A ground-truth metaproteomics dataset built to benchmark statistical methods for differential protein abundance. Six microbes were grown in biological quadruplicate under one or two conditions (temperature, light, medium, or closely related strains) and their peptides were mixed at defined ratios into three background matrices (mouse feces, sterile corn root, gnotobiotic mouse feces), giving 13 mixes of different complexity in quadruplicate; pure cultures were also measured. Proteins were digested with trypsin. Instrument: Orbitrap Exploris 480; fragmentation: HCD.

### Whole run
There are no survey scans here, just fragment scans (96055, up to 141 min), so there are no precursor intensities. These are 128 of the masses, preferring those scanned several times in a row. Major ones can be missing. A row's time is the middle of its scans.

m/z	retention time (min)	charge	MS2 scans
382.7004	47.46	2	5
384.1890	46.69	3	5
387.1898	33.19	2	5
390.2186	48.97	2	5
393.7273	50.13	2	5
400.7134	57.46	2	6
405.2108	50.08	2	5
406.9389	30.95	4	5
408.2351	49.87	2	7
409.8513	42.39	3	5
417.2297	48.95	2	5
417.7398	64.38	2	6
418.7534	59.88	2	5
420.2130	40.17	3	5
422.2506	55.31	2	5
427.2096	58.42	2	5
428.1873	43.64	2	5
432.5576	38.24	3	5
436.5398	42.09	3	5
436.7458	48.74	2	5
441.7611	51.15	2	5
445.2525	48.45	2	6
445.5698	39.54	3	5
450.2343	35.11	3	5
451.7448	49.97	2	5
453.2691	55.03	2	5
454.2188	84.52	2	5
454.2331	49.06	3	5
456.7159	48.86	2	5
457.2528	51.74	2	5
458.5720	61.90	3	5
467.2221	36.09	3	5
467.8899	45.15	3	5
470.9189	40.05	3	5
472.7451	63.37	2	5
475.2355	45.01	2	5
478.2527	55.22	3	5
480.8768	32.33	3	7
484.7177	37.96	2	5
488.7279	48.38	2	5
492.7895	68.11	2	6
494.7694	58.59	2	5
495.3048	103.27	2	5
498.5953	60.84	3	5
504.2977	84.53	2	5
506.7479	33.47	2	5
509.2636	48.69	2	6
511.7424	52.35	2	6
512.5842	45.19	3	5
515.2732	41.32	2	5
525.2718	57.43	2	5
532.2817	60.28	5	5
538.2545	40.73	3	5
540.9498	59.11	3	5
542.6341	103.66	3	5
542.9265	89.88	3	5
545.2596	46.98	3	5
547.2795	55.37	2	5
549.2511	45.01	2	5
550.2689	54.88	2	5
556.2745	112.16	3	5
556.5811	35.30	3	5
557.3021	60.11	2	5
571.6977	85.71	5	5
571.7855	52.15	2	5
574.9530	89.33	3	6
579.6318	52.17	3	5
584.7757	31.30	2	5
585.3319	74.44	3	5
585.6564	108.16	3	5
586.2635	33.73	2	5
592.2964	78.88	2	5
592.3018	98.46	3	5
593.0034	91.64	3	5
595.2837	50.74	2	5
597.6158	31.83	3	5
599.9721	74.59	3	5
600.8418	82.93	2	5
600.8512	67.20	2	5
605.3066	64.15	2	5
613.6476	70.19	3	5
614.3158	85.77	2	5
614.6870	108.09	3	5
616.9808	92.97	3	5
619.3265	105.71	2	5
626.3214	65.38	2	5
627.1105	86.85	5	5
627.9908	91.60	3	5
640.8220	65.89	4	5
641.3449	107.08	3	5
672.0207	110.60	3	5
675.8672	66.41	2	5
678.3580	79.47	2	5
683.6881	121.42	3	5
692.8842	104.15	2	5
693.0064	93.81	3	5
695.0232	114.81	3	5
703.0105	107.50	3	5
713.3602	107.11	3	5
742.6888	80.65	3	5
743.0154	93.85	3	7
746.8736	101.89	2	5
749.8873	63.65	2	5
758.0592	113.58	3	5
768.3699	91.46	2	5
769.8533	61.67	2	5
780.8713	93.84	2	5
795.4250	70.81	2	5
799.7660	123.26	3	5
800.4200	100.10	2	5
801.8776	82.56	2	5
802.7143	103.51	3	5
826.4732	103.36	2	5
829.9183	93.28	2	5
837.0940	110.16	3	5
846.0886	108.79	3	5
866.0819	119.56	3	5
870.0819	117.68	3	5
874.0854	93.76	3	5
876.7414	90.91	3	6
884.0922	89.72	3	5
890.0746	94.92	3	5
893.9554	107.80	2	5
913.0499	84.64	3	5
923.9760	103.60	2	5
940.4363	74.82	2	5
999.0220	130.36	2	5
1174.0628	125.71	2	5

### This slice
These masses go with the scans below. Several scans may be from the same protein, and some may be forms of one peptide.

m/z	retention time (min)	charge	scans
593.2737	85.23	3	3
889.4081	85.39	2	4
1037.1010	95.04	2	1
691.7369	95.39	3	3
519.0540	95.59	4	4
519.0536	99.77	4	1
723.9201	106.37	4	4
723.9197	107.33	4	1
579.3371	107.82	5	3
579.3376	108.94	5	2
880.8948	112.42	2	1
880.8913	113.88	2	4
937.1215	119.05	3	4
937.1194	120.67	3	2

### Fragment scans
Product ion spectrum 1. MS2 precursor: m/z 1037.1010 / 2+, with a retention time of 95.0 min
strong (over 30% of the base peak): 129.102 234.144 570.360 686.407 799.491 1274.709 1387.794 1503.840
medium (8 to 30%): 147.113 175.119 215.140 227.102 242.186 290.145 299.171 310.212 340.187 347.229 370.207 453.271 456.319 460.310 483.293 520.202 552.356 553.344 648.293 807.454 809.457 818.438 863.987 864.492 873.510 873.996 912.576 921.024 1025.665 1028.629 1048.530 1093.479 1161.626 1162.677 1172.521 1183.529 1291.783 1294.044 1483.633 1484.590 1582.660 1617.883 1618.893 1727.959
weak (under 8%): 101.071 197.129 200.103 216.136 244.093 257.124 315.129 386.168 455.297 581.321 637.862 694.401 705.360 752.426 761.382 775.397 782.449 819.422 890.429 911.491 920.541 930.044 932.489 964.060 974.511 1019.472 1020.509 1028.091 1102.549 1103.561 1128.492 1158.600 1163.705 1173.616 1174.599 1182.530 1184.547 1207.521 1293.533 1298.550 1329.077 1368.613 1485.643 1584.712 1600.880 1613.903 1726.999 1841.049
ID: LTLKNPDEHIILPEIISK (prob. 0.99)
Source protein: General L-amino acid-binding periplasmic protein AapJ (aapJ, Q52812, Rhizobium johnstonii)
Annotated peaks: 686.407 -> y6, 1387.794 -> b12, 1503.840 -> y13, 570.360 -> b5, 129.102 -> y1-H2O, 799.491 -> y7, 1274.709 -> b11, 234.144 -> y2, 1618.893 -> y14+i, 912.576 -> y8, 347.229 -> y3, 1617.883 -> y14, 242.186 -> LK internal, 1161.626 -> b10, 340.187 -> LPE internal, 864.492 -> y15-H2O^2, 310.212 -> b3-H2O, 456.319 -> b4, 552.356 -> b5-H2O, 460.310 -> y4, 921.024 -> y16-H2O^2, 873.510 -> y15^2, 1727.959 -> y15-H2O, 453.271 -> ILPE internal, 1291.783 -> y11, 553.344 -> b5-NH3, 1048.530 -> b9, 807.454 -> b14^2, 863.987 -> b15^2, 227.102 -> PE internal, 1025.665 -> y9, 215.140 -> b2, 147.113 -> y1, 809.457 -> y14^2, 911.491 -> b8, 1726.999 -> b15, 1028.091 -> precursor-H2O^2, 782.449 -> b7, 1613.903 -> b14, 1841.049 -> y16-H2O, 694.401 -> b12^2, 216.136 -> y2-H2O, 705.360 -> PDEHII internal, 197.129 -> b2-H2O, 930.044 -> y16^2, 920.541 -> b16^2, 964.060 -> b17^2, 581.321 -> b10^2, 1600.880 -> y14-NH3, 637.862 -> b11^2, 752.426 -> y13^2
Looks chimeric with: LGQAIYEAQQAEGGAAGDASAESGDNVVDADYEEIKDDDR (4+, m/z 1036.46): 175.119 -> y1, 290.145 -> y2, 299.171 -> b3, 370.207 -> b4, 483.293 -> b5, 520.202 -> y4, 648.293 -> y5, 761.382 -> y6, 775.397 -> b7, 890.429 -> y7, 1019.472 -> y8, 1102.549 -> b10, 1182.530 -> y9

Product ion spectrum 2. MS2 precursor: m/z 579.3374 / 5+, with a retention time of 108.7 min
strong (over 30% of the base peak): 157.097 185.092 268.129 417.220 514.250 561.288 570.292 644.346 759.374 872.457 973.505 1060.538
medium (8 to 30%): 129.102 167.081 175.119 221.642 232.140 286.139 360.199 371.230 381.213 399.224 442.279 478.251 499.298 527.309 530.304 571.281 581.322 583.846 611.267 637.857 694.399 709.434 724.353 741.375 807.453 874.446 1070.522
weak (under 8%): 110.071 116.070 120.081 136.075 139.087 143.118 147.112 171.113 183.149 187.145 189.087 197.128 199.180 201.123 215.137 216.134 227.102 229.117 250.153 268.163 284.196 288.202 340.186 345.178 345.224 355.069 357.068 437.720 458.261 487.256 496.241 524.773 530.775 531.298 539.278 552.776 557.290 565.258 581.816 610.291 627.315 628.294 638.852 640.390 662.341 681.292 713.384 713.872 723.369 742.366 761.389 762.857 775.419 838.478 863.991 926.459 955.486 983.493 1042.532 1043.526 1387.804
Compared with scan 1, the neutral mass is about 819.46 Da heavier. The peaks in common include that scan's b2, b10^2, b11^2, b12, b12^2, b14^2 and b15^2.
ID: LTLKNPDEHIILPEIISKEPLGPAVR (prob. 0.99)
Source protein: General L-amino acid-binding periplasmic protein AapJ (aapJ, Q52812, Rhizobium johnstonii)
Annotated peaks: 709.434 -> y7, 694.399 -> b12^2, 499.298 -> y5, 583.846 -> y11^2, 637.857 -> b11^2, 527.309 -> y10^2, 221.642 -> y4^2, 807.453 -> b14^2, 175.119 -> y1, 581.322 -> b10^2, 442.279 -> y4, 215.137 -> b2, 187.145 -> a2, 524.773 -> b9^2, 250.153 -> y5^2, 640.390 -> y12^2, 838.478 -> y8, 197.128 -> b2-H2O, 345.224 -> y3, 110.071 -> imm(H), 1387.804 -> b12, 863.991 -> b15^2

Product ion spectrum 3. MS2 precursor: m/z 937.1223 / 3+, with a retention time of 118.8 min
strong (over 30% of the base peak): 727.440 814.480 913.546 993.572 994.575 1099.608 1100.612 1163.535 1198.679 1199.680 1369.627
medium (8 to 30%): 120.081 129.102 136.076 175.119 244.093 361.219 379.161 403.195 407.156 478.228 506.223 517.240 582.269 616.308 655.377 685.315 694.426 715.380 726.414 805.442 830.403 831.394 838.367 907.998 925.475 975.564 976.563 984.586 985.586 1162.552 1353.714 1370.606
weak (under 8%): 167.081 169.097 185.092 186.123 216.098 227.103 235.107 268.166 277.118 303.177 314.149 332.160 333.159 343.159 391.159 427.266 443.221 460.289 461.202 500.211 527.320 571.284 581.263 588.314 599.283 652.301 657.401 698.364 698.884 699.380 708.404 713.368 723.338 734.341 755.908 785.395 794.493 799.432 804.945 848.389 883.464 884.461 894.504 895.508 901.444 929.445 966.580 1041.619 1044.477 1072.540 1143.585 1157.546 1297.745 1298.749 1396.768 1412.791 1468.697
ID: TNNLQYNPVVFENLPEVN[Deamidated]AAYDAGR (prob. 0.90)
Source protein: General L-amino acid-binding periplasmic protein AapJ (aapJ, Q52812, Rhizobium johnstonii)
Annotated peaks: 1163.535 -> y11, 120.081 -> imm(F), 582.269 -> y11^2, 838.367 -> y8, 136.076 -> imm(Y), 175.119 -> y1, 1143.585 -> b10, 571.284 -> b5, 848.389 -> b7, 723.338 -> y7, 216.098 -> b2, 303.177 -> y3, 581.263 -> y5, 443.221 -> b4, 652.301 -> y6, 734.341 -> b6

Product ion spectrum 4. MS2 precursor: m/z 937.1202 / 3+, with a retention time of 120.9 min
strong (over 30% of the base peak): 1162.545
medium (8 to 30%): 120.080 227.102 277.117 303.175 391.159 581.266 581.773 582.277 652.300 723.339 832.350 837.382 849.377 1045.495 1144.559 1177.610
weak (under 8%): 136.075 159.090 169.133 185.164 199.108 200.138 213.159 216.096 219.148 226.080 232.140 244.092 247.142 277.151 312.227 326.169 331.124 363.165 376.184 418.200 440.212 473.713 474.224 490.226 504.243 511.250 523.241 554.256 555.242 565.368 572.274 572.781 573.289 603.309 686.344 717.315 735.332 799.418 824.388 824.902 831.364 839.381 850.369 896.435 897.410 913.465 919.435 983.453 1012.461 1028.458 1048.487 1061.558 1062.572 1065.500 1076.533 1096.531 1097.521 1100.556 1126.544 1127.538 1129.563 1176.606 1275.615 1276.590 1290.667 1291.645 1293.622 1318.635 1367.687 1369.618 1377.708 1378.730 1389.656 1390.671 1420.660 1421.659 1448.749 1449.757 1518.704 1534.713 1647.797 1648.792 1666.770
The same precursor as scan 3, but 2 min later. A modification may sit on another residue here, which would move the fragments between the two sites. Shared peaks include scan 3's b2, y3, y5, y6 and y7.
ID: TNN[Deamidated]LQYNPVVFENLPEVNAAYDAGR (prob. 0.80); else TN[Deamidated]NLQYNPVVFENLPEVNAAYDAGR (prob. 0.15)
Source protein: General L-amino acid-binding periplasmic protein AapJ (aapJ, Q52812, Rhizobium johnstonii)
Annotated peaks (top candidate): 1162.545 -> y11, 1144.559 -> b10, 120.080 -> imm(F), 837.382 -> y8, 849.377 -> b7, 391.159 -> FEN internal, 582.277 -> y11^2+i, 227.102 -> PE internal, 1045.495 -> b9, 581.773 -> y11^2, 277.117 -> FE internal, 303.175 -> y3, 723.339 -> y7, 652.300 -> y6, 832.350 -> b7-NH3, 581.266 -> y5, 1291.645 -> b11, 1065.500 -> y10, 244.092 -> EN internal, 1127.538 -> b10-NH3, 418.200 -> y4, 686.344 -> y13-H2O^2, 136.075 -> imm(Y), 1648.792 -> y15-NH3, 326.169 -> PEV internal, 1390.671 -> y13+i, 1534.713 -> b13, 572.781 -> y11-H2O^2, 1275.615 -> y12, 1389.656 -> y13, 1126.544 -> b10-H2O, 1647.797 -> b14, 1421.659 -> b12+i, 247.142 -> VF internal, 831.364 -> b7-H2O, 490.226 -> VFEN internal, 440.212 -> PEVN internal, 376.184 -> VFE internal, 572.274 -> b5, 1028.458 -> b9-NH3, 504.243 -> FENL internal, 232.140 -> y2, 735.332 -> b6, 226.080 -> EN-H2O internal, 1420.660 -> b12, 824.388 -> y15-H2O^2, 219.148 -> VF-CO internal, 1518.704 -> y14, 199.108 -> PE-CO internal, 1048.487 -> y10-NH3, 511.250 -> PEVNA internal, 555.242 -> b5-NH3, 717.315 -> b6-H2O, 554.256 -> b5-H2O, 331.124 -> b3, 919.435 -> y9-NH3, 216.096 -> b2

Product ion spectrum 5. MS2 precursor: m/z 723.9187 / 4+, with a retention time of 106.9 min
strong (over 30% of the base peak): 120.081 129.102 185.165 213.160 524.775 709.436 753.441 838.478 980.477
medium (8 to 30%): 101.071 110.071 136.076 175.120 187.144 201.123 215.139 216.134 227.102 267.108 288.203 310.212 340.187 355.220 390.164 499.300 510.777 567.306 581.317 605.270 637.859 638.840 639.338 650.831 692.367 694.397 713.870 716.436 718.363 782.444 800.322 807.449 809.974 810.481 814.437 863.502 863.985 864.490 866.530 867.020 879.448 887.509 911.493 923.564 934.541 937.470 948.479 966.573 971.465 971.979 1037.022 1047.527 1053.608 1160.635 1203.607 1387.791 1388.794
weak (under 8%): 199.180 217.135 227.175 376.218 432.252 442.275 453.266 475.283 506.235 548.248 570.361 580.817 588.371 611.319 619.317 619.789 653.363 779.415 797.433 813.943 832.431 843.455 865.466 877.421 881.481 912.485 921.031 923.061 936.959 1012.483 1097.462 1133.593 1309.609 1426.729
The same neutral mass as scan 2, in a different charge state, but 2 min earlier. The peaks in common include that scan's b12^2, b14^2, b15^2, y1, y4, y5, y7 and y8.
ID: LTLKNPDEHIILPEIISKEPLGPAVR (prob. 0.99)
Source protein: General L-amino acid-binding periplasmic protein AapJ (aapJ, Q52812, Rhizobium johnstonii)
Annotated peaks: 709.436 -> y7, 753.441 -> y14^2, 838.478 -> y8, 524.775 -> b9^2, 581.317 -> b10^2, 866.530 -> y16^2, 864.490 -> b15^2+i, 807.449 -> b14^2, 782.444 -> b7, 637.859 -> b11^2, 110.071 -> imm(H), 1053.608 -> y10, 187.144 -> a2, 215.139 -> b2, 694.397 -> b12^2, 340.187 -> LPE internal, 810.481 -> y15^2+i, 355.220 -> y7^2, 911.493 -> b8, 175.120 -> y1, 499.300 -> y5, 809.974 -> y15^2, 863.985 -> b15^2, 966.573 -> y9, 923.564 -> y17^2+i, 310.212 -> b3-H2O, 1388.794 -> b12+i, 1387.791 -> b12, 570.361 -> b5, 475.283 -> y9-NH3^2, 442.275 -> y4, 923.061 -> y17^2
Looks chimeric with: VLSDM[Oxidation]AIHEPEAFGALVSAAK (3+, m/z 724.70): 213.160 -> b2, 376.218 -> y4, 588.371 -> y6, 863.502 -> y9, 934.541 -> y10, 1012.483 -> b9, 1160.635 -> y12, 1309.609 -> b12, 1426.729 -> y14

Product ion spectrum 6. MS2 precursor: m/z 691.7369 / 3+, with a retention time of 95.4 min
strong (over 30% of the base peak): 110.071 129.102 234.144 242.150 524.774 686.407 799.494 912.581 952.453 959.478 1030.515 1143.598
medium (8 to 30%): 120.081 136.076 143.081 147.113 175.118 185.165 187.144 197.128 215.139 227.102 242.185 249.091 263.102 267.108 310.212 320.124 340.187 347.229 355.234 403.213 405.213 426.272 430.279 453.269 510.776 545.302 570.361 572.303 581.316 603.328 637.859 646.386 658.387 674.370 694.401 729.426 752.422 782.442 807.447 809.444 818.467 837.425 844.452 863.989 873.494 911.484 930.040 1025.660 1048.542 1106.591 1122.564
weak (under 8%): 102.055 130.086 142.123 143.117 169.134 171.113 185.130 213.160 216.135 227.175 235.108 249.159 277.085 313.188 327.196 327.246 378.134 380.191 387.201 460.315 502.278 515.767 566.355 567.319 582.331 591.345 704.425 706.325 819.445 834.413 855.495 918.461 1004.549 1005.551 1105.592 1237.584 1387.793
The same neutral mass as scan 1, at another charge and at about the same time. Recurring here: scan 1's y6, y7, y8, y9, y13^2, y14^2, y15^2 and y16^2.
ID: LTLKNPDEHIILPEIISK (prob. 0.99)
Source protein: General L-amino acid-binding periplasmic protein AapJ (aapJ, Q52812, Rhizobium johnstonii)
Annotated peaks: 912.581 -> y8, 524.774 -> b9^2, 686.407 -> y6, 129.102 -> y1-H2O, 110.071 -> imm(H), 234.144 -> y2, 799.494 -> y7, 215.139 -> b2, 581.316 -> b10^2, 1025.660 -> y9, 197.128 -> b2-H2O, 911.484 -> b8, 187.144 -> a2, 809.444 -> y14^2, 147.113 -> y1, 637.859 -> b11^2, 340.187 -> LPE internal, 694.401 -> b12^2, 782.442 -> b7, 873.494 -> y15^2, 347.229 -> y3, 752.422 -> y13^2, 807.447 -> b14^2, 646.386 -> y11^2, 570.361 -> b5, 242.185 -> LK internal, 1048.542 -> b9, 310.212 -> b3-H2O, 930.040 -> y16^2, 267.108 -> EH internal, 227.102 -> PE internal, 863.989 -> b15^2, 453.269 -> ILPE internal, 216.135 -> y2-H2O, 460.315 -> y4, 130.086 -> y1-NH3, 1387.793 -> b12, 102.055 -> imm(E), 227.175 -> II internal, 515.767 -> b9-H2O^2, 380.191 -> EHI internal

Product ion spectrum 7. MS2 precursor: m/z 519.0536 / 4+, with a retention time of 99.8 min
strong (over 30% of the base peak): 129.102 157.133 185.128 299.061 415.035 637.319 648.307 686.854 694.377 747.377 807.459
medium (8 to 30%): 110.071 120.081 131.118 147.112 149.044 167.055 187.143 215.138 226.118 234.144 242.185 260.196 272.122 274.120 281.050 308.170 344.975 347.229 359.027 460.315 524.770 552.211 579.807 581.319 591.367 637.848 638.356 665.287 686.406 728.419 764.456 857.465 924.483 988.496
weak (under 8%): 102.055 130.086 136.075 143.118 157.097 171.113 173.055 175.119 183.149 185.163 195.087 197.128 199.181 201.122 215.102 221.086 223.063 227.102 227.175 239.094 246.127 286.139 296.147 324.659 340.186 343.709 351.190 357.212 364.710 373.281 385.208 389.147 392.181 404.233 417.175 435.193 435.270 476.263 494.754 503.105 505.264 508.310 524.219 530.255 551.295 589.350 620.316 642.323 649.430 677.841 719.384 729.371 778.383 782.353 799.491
Same neutral mass as scan 1, at another charge, but 5 min later. Recurring here: that scan's b11^2, b14^2, y1, y2, y3, y4, y6 and y7.
ID: LTLKNPDEHIILPEIISK (prob. 0.90)
Source protein: General L-amino acid-binding periplasmic protein AapJ (aapJ, Q52812, Rhizobium johnstonii)
Annotated peaks: 807.459 -> b14^2, 129.102 -> y1-H2O, 686.406 -> y6, 234.144 -> y2, 524.770 -> b9^2, 147.112 -> y1, 110.071 -> imm(H), 638.356 -> b11^2+i, 637.848 -> b11^2, 215.138 -> b2, 460.315 -> y4, 347.229 -> y3, 187.143 -> a2, 581.319 -> b10^2, 589.350 -> y5, 343.709 -> y6^2, 197.128 -> b2-H2O, 102.055 -> imm(E), 799.491 -> y7, 130.086 -> y1-NH3
Looks chimeric with: LC[Carbamidomethyl]DYILKL (2+, m/z 519.29): 260.196 -> y2, 274.120 -> b2, 373.281 -> y3, 389.147 -> b3, 552.211 -> b4, 649.430 -> y5, 764.456 -> y6, 778.383 -> b6, 924.483 -> y7

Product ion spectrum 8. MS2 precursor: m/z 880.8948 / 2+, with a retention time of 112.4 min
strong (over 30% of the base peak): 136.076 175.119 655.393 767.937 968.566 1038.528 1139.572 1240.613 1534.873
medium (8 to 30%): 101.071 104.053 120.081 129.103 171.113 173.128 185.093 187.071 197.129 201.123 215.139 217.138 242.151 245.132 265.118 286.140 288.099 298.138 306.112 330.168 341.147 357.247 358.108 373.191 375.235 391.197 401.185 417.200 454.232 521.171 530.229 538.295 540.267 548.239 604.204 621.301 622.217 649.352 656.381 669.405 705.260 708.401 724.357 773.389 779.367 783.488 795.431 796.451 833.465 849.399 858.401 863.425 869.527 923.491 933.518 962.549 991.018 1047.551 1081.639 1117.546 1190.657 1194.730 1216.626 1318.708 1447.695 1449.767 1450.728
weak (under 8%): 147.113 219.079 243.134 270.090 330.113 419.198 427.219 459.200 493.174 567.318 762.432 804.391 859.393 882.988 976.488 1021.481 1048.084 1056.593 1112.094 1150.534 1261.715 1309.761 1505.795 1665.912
ID: C[Pyro-carbamidomethyl]DVYTTDQSGLYSLR (prob. 0.70); else another sequence or form (prob. 0.30)
Source protein: General L-amino acid-binding periplasmic protein AapJ (aapJ, Q52812, Rhizobium johnstonii), if the peptide is right
Annotated peaks: 136.076 -> imm(Y), 1139.572 -> y10, 1240.613 -> y11, 1038.528 -> y9, 175.119 -> y1, 795.431 -> y7, 375.235 -> y3, 923.491 -> y8, 538.295 -> y4, 708.401 -> y6, 622.217 -> b5, 521.171 -> b4, 705.260 -> b6-H2O, 358.108 -> b3, 101.071 -> imm(Q), 604.204 -> b5-H2O, 330.113 -> a3, 493.174 -> a4, 1021.481 -> y9-NH3

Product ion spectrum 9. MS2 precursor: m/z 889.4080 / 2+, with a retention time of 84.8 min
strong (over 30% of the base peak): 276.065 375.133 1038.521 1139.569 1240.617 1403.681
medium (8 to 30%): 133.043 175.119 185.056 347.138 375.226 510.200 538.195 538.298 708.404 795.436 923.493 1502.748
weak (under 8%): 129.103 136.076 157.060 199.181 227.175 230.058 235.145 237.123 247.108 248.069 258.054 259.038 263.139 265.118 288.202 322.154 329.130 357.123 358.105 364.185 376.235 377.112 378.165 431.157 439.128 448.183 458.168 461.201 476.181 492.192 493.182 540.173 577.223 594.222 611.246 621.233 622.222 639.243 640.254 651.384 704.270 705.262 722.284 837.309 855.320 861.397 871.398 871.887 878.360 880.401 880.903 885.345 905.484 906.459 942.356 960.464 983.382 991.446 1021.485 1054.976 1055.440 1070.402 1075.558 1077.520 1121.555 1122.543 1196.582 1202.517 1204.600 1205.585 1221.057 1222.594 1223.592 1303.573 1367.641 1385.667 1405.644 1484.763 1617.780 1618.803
ID: C[Carbamidomethyl]DVYTTDQSGLYSLR (prob. 0.99)
Source protein: General L-amino acid-binding periplasmic protein AapJ (aapJ, Q52812, Rhizobium johnstonii)
Annotated peaks: 375.133 -> b3, 1240.617 -> y11, 276.065 -> b2, 1403.681 -> y12, 1139.569 -> y10, 1038.521 -> y9, 347.138 -> a3, 923.493 -> y8, 795.436 -> y7, 708.404 -> y6, 538.298 -> y4, 1502.748 -> y13, 538.195 -> b4, 133.043 -> a1, 175.119 -> y1, 510.200 -> a4, 1385.667 -> y12-H2O, 136.076 -> imm(Y), 621.233 -> b5-H2O, 639.243 -> b5, 1223.592 -> y11-NH3, 880.903 -> precursor-H2O^2+i, 651.384 -> y5, 906.459 -> y8-NH3, 248.069 -> a2, 288.202 -> y2, 880.401 -> precursor-H2O^2, 235.145 -> VY-CO internal, 357.123 -> b3-H2O, 1122.543 -> y10-NH3, 722.284 -> b6-H2O, 237.123 -> YT-CO internal, 265.118 -> YT internal, 258.054 -> b2-H2O, 1121.555 -> y10-H2O, 263.139 -> VY internal, 855.320 -> b7, 1617.780 -> y14, 1021.485 -> y9-NH3, 611.246 -> a5, 378.165 -> DVY internal, 983.382 -> b8, 837.309 -> b7-H2O, 905.484 -> y8-H2O, 1070.402 -> b9, 364.185 -> VYT internal, 247.108 -> YT-H2O internal

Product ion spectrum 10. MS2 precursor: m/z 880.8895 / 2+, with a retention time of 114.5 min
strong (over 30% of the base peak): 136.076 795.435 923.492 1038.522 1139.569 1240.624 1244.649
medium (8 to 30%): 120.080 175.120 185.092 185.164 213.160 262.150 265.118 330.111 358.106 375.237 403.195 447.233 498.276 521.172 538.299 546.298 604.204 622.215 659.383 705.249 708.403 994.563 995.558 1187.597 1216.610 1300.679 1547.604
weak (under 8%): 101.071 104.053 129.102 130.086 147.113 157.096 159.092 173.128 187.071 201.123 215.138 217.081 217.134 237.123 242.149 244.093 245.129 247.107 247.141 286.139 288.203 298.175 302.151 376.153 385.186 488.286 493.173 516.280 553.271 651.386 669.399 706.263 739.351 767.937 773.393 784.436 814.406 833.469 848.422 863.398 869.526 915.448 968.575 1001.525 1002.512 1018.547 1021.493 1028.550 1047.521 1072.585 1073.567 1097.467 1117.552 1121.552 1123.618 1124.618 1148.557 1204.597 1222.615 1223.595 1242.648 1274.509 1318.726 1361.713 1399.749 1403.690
Compared with scan 9, the neutral mass is about 17.04 Da lighter. Recurring here: scan 9's y5, y6, y7, y8, y9, y10, y11 and y12. Shifted by that mass: that scan's b3 to 358.106, b4 to 521.172, b5 to 622.215.
ID: C[Pyro-carbamidomethyl]DVYTTDQSGLYSLR (prob. 0.70); else another sequence or form (prob. 0.30)
Source protein: General L-amino acid-binding periplasmic protein AapJ (aapJ, Q52812, Rhizobium johnstonii), if the peptide is right
Annotated peaks: 136.076 -> imm(Y), 1139.569 -> y10, 1240.624 -> y11, 1038.522 -> y9, 795.435 -> y7, 923.492 -> y8, 538.299 -> y4, 358.106 -> b3, 708.403 -> y6, 375.237 -> y3, 175.120 -> y1, 622.215 -> b5, 705.249 -> b6-H2O, 521.172 -> b4, 265.118 -> YT internal, 604.204 -> b5-H2O, 330.111 -> a3, 237.123 -> YT-CO internal, 101.071 -> imm(Q), 288.203 -> y2, 493.173 -> a4, 247.107 -> YT-H2O internal, 1121.552 -> y10-H2O, 651.386 -> y5, 173.128 -> SL-CO internal, 1403.690 -> y12, 1021.493 -> y9-NH3, 1223.595 -> y11-NH3, 1222.615 -> y11-H2O, 201.123 -> SL internal, 217.081 -> TD internal, 244.093 -> DQ internal

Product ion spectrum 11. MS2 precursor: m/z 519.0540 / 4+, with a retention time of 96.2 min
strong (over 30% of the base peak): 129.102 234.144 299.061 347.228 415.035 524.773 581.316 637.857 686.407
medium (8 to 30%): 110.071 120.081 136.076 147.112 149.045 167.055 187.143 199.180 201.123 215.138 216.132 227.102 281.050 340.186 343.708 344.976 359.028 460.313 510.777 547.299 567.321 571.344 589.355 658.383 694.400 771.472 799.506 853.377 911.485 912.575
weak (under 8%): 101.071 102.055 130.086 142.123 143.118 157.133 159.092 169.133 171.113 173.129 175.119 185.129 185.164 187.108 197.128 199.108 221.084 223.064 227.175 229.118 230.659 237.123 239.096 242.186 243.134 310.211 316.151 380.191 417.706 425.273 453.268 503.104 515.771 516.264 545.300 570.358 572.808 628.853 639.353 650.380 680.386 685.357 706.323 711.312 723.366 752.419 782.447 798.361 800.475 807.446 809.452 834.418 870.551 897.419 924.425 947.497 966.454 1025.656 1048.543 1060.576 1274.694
The same neutral mass as scan 1, in a different charge state. Shared peaks include scan 1's y2, y3, y4, y6, y8, y9, y13^2 and y14^2.
ID: LTLKNPDEHIILPEIISK (prob. 0.99)
Source protein: General L-amino acid-binding periplasmic protein AapJ (aapJ, Q52812, Rhizobium johnstonii)
Annotated peaks: 686.407 -> y6, 234.144 -> y2, 524.773 -> b9^2, 129.102 -> y1-H2O, 581.316 -> b10^2, 637.857 -> b11^2, 347.228 -> y3, 187.143 -> a2, 460.313 -> y4, 343.708 -> y6^2, 215.138 -> b2, 110.071 -> imm(H), 694.400 -> b12^2, 147.112 -> y1, 227.102 -> PE internal, 340.186 -> LPE internal, 589.355 -> y5, 201.123 -> IS internal, 199.180 -> II-CO internal, 911.485 -> b8, 912.575 -> y8, 216.132 -> y2-H2O, 571.344 -> y5-H2O, 199.108 -> PE-CO internal, 650.380 -> b6-NH3, 809.452 -> y14^2, 130.086 -> y1-NH3, 310.211 -> b3-H2O, 1048.543 -> b9, 453.268 -> ILPE internal, 242.186 -> LK internal, 570.358 -> b5, 227.175 -> II internal, 515.771 -> b9-H2O^2, 752.419 -> y13^2, 243.134 -> EI internal, 807.446 -> b14^2, 197.128 -> b2-H2O, 102.055 -> imm(E), 380.191 -> EHI internal, 782.447 -> b7, 1025.656 -> y9, 516.264 -> b9-NH3^2, 173.129 -> IS-CO internal, 1274.694 -> b11, 572.808 -> b10-NH3^2, 628.853 -> b11-H2O^2, 230.659 -> y4^2

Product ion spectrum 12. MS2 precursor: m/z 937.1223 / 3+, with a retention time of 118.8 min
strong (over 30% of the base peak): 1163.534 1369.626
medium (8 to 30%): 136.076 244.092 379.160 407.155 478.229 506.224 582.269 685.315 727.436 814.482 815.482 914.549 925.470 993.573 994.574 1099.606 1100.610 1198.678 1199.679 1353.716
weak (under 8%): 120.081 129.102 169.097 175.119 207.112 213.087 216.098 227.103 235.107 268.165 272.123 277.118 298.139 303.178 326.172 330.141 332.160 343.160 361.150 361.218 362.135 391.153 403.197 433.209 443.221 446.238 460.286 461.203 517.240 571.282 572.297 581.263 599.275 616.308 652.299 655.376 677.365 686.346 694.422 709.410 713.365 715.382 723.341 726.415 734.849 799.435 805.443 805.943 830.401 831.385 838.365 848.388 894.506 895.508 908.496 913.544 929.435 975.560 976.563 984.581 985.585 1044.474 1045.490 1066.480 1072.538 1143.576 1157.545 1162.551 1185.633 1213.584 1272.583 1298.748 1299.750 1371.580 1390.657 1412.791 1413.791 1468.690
Same precursor as scan 3 and at about the same time. Recurring here: that scan's y1, y3, y5, y6, y7, y8, y11 and y11^2.
ID: TNNLQYNPVVFENLPEVN[Deamidated]AAYDAGR (prob. 0.99)
Source protein: General L-amino acid-binding periplasmic protein AapJ (aapJ, Q52812, Rhizobium johnstonii)
Annotated peaks: 1163.534 -> y11, 136.076 -> imm(Y), 582.269 -> y11^2, 120.081 -> imm(F), 175.119 -> y1, 838.365 -> y8, 216.098 -> b2, 848.388 -> b7, 723.341 -> y7, 1143.576 -> b10, 303.178 -> y3, 652.299 -> y6, 330.141 -> b3, 581.263 -> y5, 571.282 -> b5, 1390.657 -> y13, 1066.480 -> y10, 443.221 -> b4

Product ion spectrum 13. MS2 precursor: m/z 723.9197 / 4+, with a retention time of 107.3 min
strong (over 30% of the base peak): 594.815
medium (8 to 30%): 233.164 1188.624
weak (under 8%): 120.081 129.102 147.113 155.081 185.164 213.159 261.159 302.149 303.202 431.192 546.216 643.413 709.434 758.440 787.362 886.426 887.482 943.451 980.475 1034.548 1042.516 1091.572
ID: LTLKNPDEHIILPEIISKEPLGPAVR (prob. 0.60); else another sequence or form (prob. 0.40)
Source protein: General L-amino acid-binding periplasmic protein AapJ (aapJ, Q52812, Rhizobium johnstonii), if the peptide is right
Annotated peaks: 709.434 -> y7
Looks chimeric with: FIPGFEDQLVGVK (2+, m/z 724.89): 147.113 -> y1, 261.159 -> b2, 303.202 -> y3, 643.413 -> y6, 758.440 -> y7, 887.482 -> y8, 1034.548 -> y9, 1091.572 -> y10, 1188.624 -> y11

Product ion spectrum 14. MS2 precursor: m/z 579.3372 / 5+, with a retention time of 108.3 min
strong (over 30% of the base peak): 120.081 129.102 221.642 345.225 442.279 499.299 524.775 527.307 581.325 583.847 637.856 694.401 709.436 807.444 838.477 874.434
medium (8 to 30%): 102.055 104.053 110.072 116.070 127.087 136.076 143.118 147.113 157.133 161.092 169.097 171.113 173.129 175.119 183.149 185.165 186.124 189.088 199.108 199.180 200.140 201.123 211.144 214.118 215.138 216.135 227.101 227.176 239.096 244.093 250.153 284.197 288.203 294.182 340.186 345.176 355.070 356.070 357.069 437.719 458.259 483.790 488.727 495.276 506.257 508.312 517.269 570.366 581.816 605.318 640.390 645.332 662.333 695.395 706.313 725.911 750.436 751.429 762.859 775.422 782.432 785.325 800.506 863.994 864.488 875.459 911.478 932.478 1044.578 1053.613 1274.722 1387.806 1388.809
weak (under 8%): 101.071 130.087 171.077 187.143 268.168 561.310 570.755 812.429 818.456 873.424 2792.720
Same precursor as scan 2 and at about the same time. Recurring here: that scan's y4^2, y5, y5^2, y7, y8, y10^2, y11^2 and y12^2.
ID: LTLKNPDEHIILPEIISKEPLGPAVR (prob. 0.99)
Source protein: General L-amino acid-binding periplasmic protein AapJ (aapJ, Q52812, Rhizobium johnstonii)
Annotated peaks: 709.436 -> y7, 499.299 -> y5, 694.401 -> b12^2, 221.642 -> y4^2, 637.856 -> b11^2, 583.847 -> y11^2, 527.307 -> y10^2, 442.279 -> y4, 807.444 -> b14^2, 838.477 -> y8, 345.225 -> y3, 581.325 -> b10^2, 524.775 -> b9^2, 227.101 -> PE internal, 216.135 -> SK internal, 171.113 -> LG internal, 458.259 -> ISKE internal, 640.390 -> y12^2, 175.119 -> y1, 250.153 -> y5^2, 345.176 -> SKE internal, 340.186 -> LPE internal, 864.488 -> b15^2+i, 143.118 -> LG-CO internal, 199.180 -> II-CO internal, 183.149 -> LP-CO internal, 199.108 -> PE-CO internal, 1388.809 -> b12+i, 201.123 -> IS internal, 110.072 -> imm(H), 173.129 -> IS-CO internal, 782.432 -> b7, 211.144 -> LP internal, 1274.722 -> b11, 863.994 -> b15^2, 483.790 -> y9^2, 911.478 -> b8, 102.055 -> imm(E), 1053.613 -> y10, 570.366 -> b5, 1387.806 -> b12, 169.097 -> PA internal, 215.138 -> b2, 227.176 -> II internal, 187.143 -> a2, 268.168 -> PLG internal

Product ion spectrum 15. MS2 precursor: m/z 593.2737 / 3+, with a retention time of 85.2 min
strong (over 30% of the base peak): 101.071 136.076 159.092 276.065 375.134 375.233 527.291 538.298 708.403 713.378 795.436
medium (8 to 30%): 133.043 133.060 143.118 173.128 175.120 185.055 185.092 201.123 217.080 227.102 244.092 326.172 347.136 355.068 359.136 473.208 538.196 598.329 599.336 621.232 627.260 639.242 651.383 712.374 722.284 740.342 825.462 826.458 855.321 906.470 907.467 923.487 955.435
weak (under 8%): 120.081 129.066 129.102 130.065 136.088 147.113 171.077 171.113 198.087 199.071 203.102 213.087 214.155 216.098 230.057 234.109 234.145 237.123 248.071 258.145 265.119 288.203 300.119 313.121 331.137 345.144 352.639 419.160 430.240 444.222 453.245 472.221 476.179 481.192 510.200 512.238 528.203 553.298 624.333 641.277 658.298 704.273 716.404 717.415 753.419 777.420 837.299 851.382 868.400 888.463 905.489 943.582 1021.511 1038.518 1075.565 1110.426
Same neutral mass as scan 9, in a different charge state and at about the same time. Recurring here: that scan's y1, y2, y4, y5, y6, y7, y8 and y9.
ID: C[Carbamidomethyl]DVYTTDQSGLYSLR (prob. 0.99)
Source protein: General L-amino acid-binding periplasmic protein AapJ (aapJ, Q52812, Rhizobium johnstonii)
Annotated peaks: 538.298 -> y4, 708.403 -> y6, 795.436 -> y7, 375.134 -> b3, 136.076 -> imm(Y), 375.233 -> y3, 276.065 -> b2, 101.071 -> imm(Q), 651.383 -> y5, 175.120 -> y1, 538.196 -> b4, 244.092 -> DQ internal, 923.487 -> y8, 347.136 -> a3, 621.232 -> b5-H2O, 639.242 -> b5, 906.470 -> y8-NH3, 133.043 -> a1, 217.080 -> TD internal, 722.284 -> b6-H2O, 143.118 -> GL-CO internal, 185.092 -> TT-H2O internal, 855.321 -> b7, 203.102 -> TT internal, 1038.518 -> y9, 288.203 -> y2, 216.098 -> QS internal, 199.071 -> TD-H2O internal, 198.087 -> QS-H2O internal, 248.071 -> a2, 453.245 -> y8-H2O^2, 265.119 -> YT internal, 237.123 -> YT-CO internal, 171.113 -> GL internal, 258.145 -> SGL internal, 481.192 -> YTTD internal, 777.420 -> y7-H2O, 905.489 -> y8-H2O, 510.200 -> a4, 837.299 -> b7-H2O
Looks chimeric with: ISPEVVGAASQIDDYSK (3+, m/z 593.63): 147.113 -> y1, 201.123 -> b2, 234.145 -> y2, 512.238 -> y4, 627.260 -> y5, 740.342 -> y6, 753.419 -> b8, 868.400 -> y7, 955.435 -> y8

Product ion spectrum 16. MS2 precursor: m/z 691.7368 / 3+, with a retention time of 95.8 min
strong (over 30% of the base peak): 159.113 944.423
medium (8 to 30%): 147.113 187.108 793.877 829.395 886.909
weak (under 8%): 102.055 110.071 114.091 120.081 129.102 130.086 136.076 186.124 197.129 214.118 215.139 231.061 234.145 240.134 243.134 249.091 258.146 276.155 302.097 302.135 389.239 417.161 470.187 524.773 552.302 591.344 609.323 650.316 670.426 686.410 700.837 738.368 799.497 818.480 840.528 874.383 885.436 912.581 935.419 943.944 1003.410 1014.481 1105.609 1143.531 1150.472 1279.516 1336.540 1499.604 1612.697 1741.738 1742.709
Same precursor as scan 6 and at about the same time. Recurring here: that scan's b2, b9^2, y1, y2, y6, y7 and y8.
ID: LTLKNPDEHIILPEIISK (prob. 0.90)
Source protein: General L-amino acid-binding periplasmic protein AapJ (aapJ, Q52812, Rhizobium johnstonii)
Annotated peaks: 147.113 -> y1, 129.102 -> y1-H2O, 130.086 -> y1-NH3, 215.139 -> b2, 912.581 -> y8, 102.055 -> imm(E), 524.773 -> b9^2, 686.410 -> y6, 197.129 -> b2-H2O, 234.145 -> y2, 110.071 -> imm(H), 799.497 -> y7
Looks chimeric with: SVDDAWTREEFEGYLEK (3+, m/z 691.99): 187.108 -> b2, 276.155 -> y2, 302.135 -> b3, 389.239 -> y3, 417.161 -> b4, 552.302 -> y4, 609.323 -> y5, 738.368 -> y6, 885.436 -> y7, 1014.481 -> y8

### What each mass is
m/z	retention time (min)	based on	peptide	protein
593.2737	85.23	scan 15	C[Carbamidomethyl]DVYTTDQSGLYSLR	aapJ
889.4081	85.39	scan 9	C[Carbamidomethyl]DVYTTDQSGLYSLR	aapJ
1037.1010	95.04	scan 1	LTLKNPDEHIILPEIISK	aapJ
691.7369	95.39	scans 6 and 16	LTLKNPDEHIILPEIISK	aapJ
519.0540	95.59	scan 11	LTLKNPDEHIILPEIISK	aapJ
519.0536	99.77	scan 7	LTLKNPDEHIILPEIISK	aapJ
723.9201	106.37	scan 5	LTLKNPDEHIILPEIISKEPLGPAVR	aapJ
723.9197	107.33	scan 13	LTLKNPDEHIILPEIISKEPLGPAVR (uncertain)	aapJ, if the peptide is right
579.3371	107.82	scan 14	LTLKNPDEHIILPEIISKEPLGPAVR	aapJ
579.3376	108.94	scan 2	LTLKNPDEHIILPEIISKEPLGPAVR	aapJ
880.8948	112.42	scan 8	C[Pyro-carbamidomethyl]DVYTTDQSGLYSLR (uncertain)	aapJ, if the peptide is right
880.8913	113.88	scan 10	C[Pyro-carbamidomethyl]DVYTTDQSGLYSLR (uncertain)	aapJ, if the peptide is right
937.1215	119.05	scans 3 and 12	TNNLQYNPVVFENLPEVN[Deamidated]AAYDAGR	aapJ
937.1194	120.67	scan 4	TNN[Deamidated]LQYNPVVFENLPEVNAAYDAGR (site uncertain)	aapJ

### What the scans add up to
- Scans 1, 2, 3, 4, 5, 6, 7, 9, 11, 12, 14, 15 and 16: 4 peptides of General L-amino acid-binding periplasmic protein AapJ (aapJ, Q52812, Rhizobium johnstonii). These scans cover residues 166-231 of its 341 residues. Scans 8, 10 and 13 may belong here too.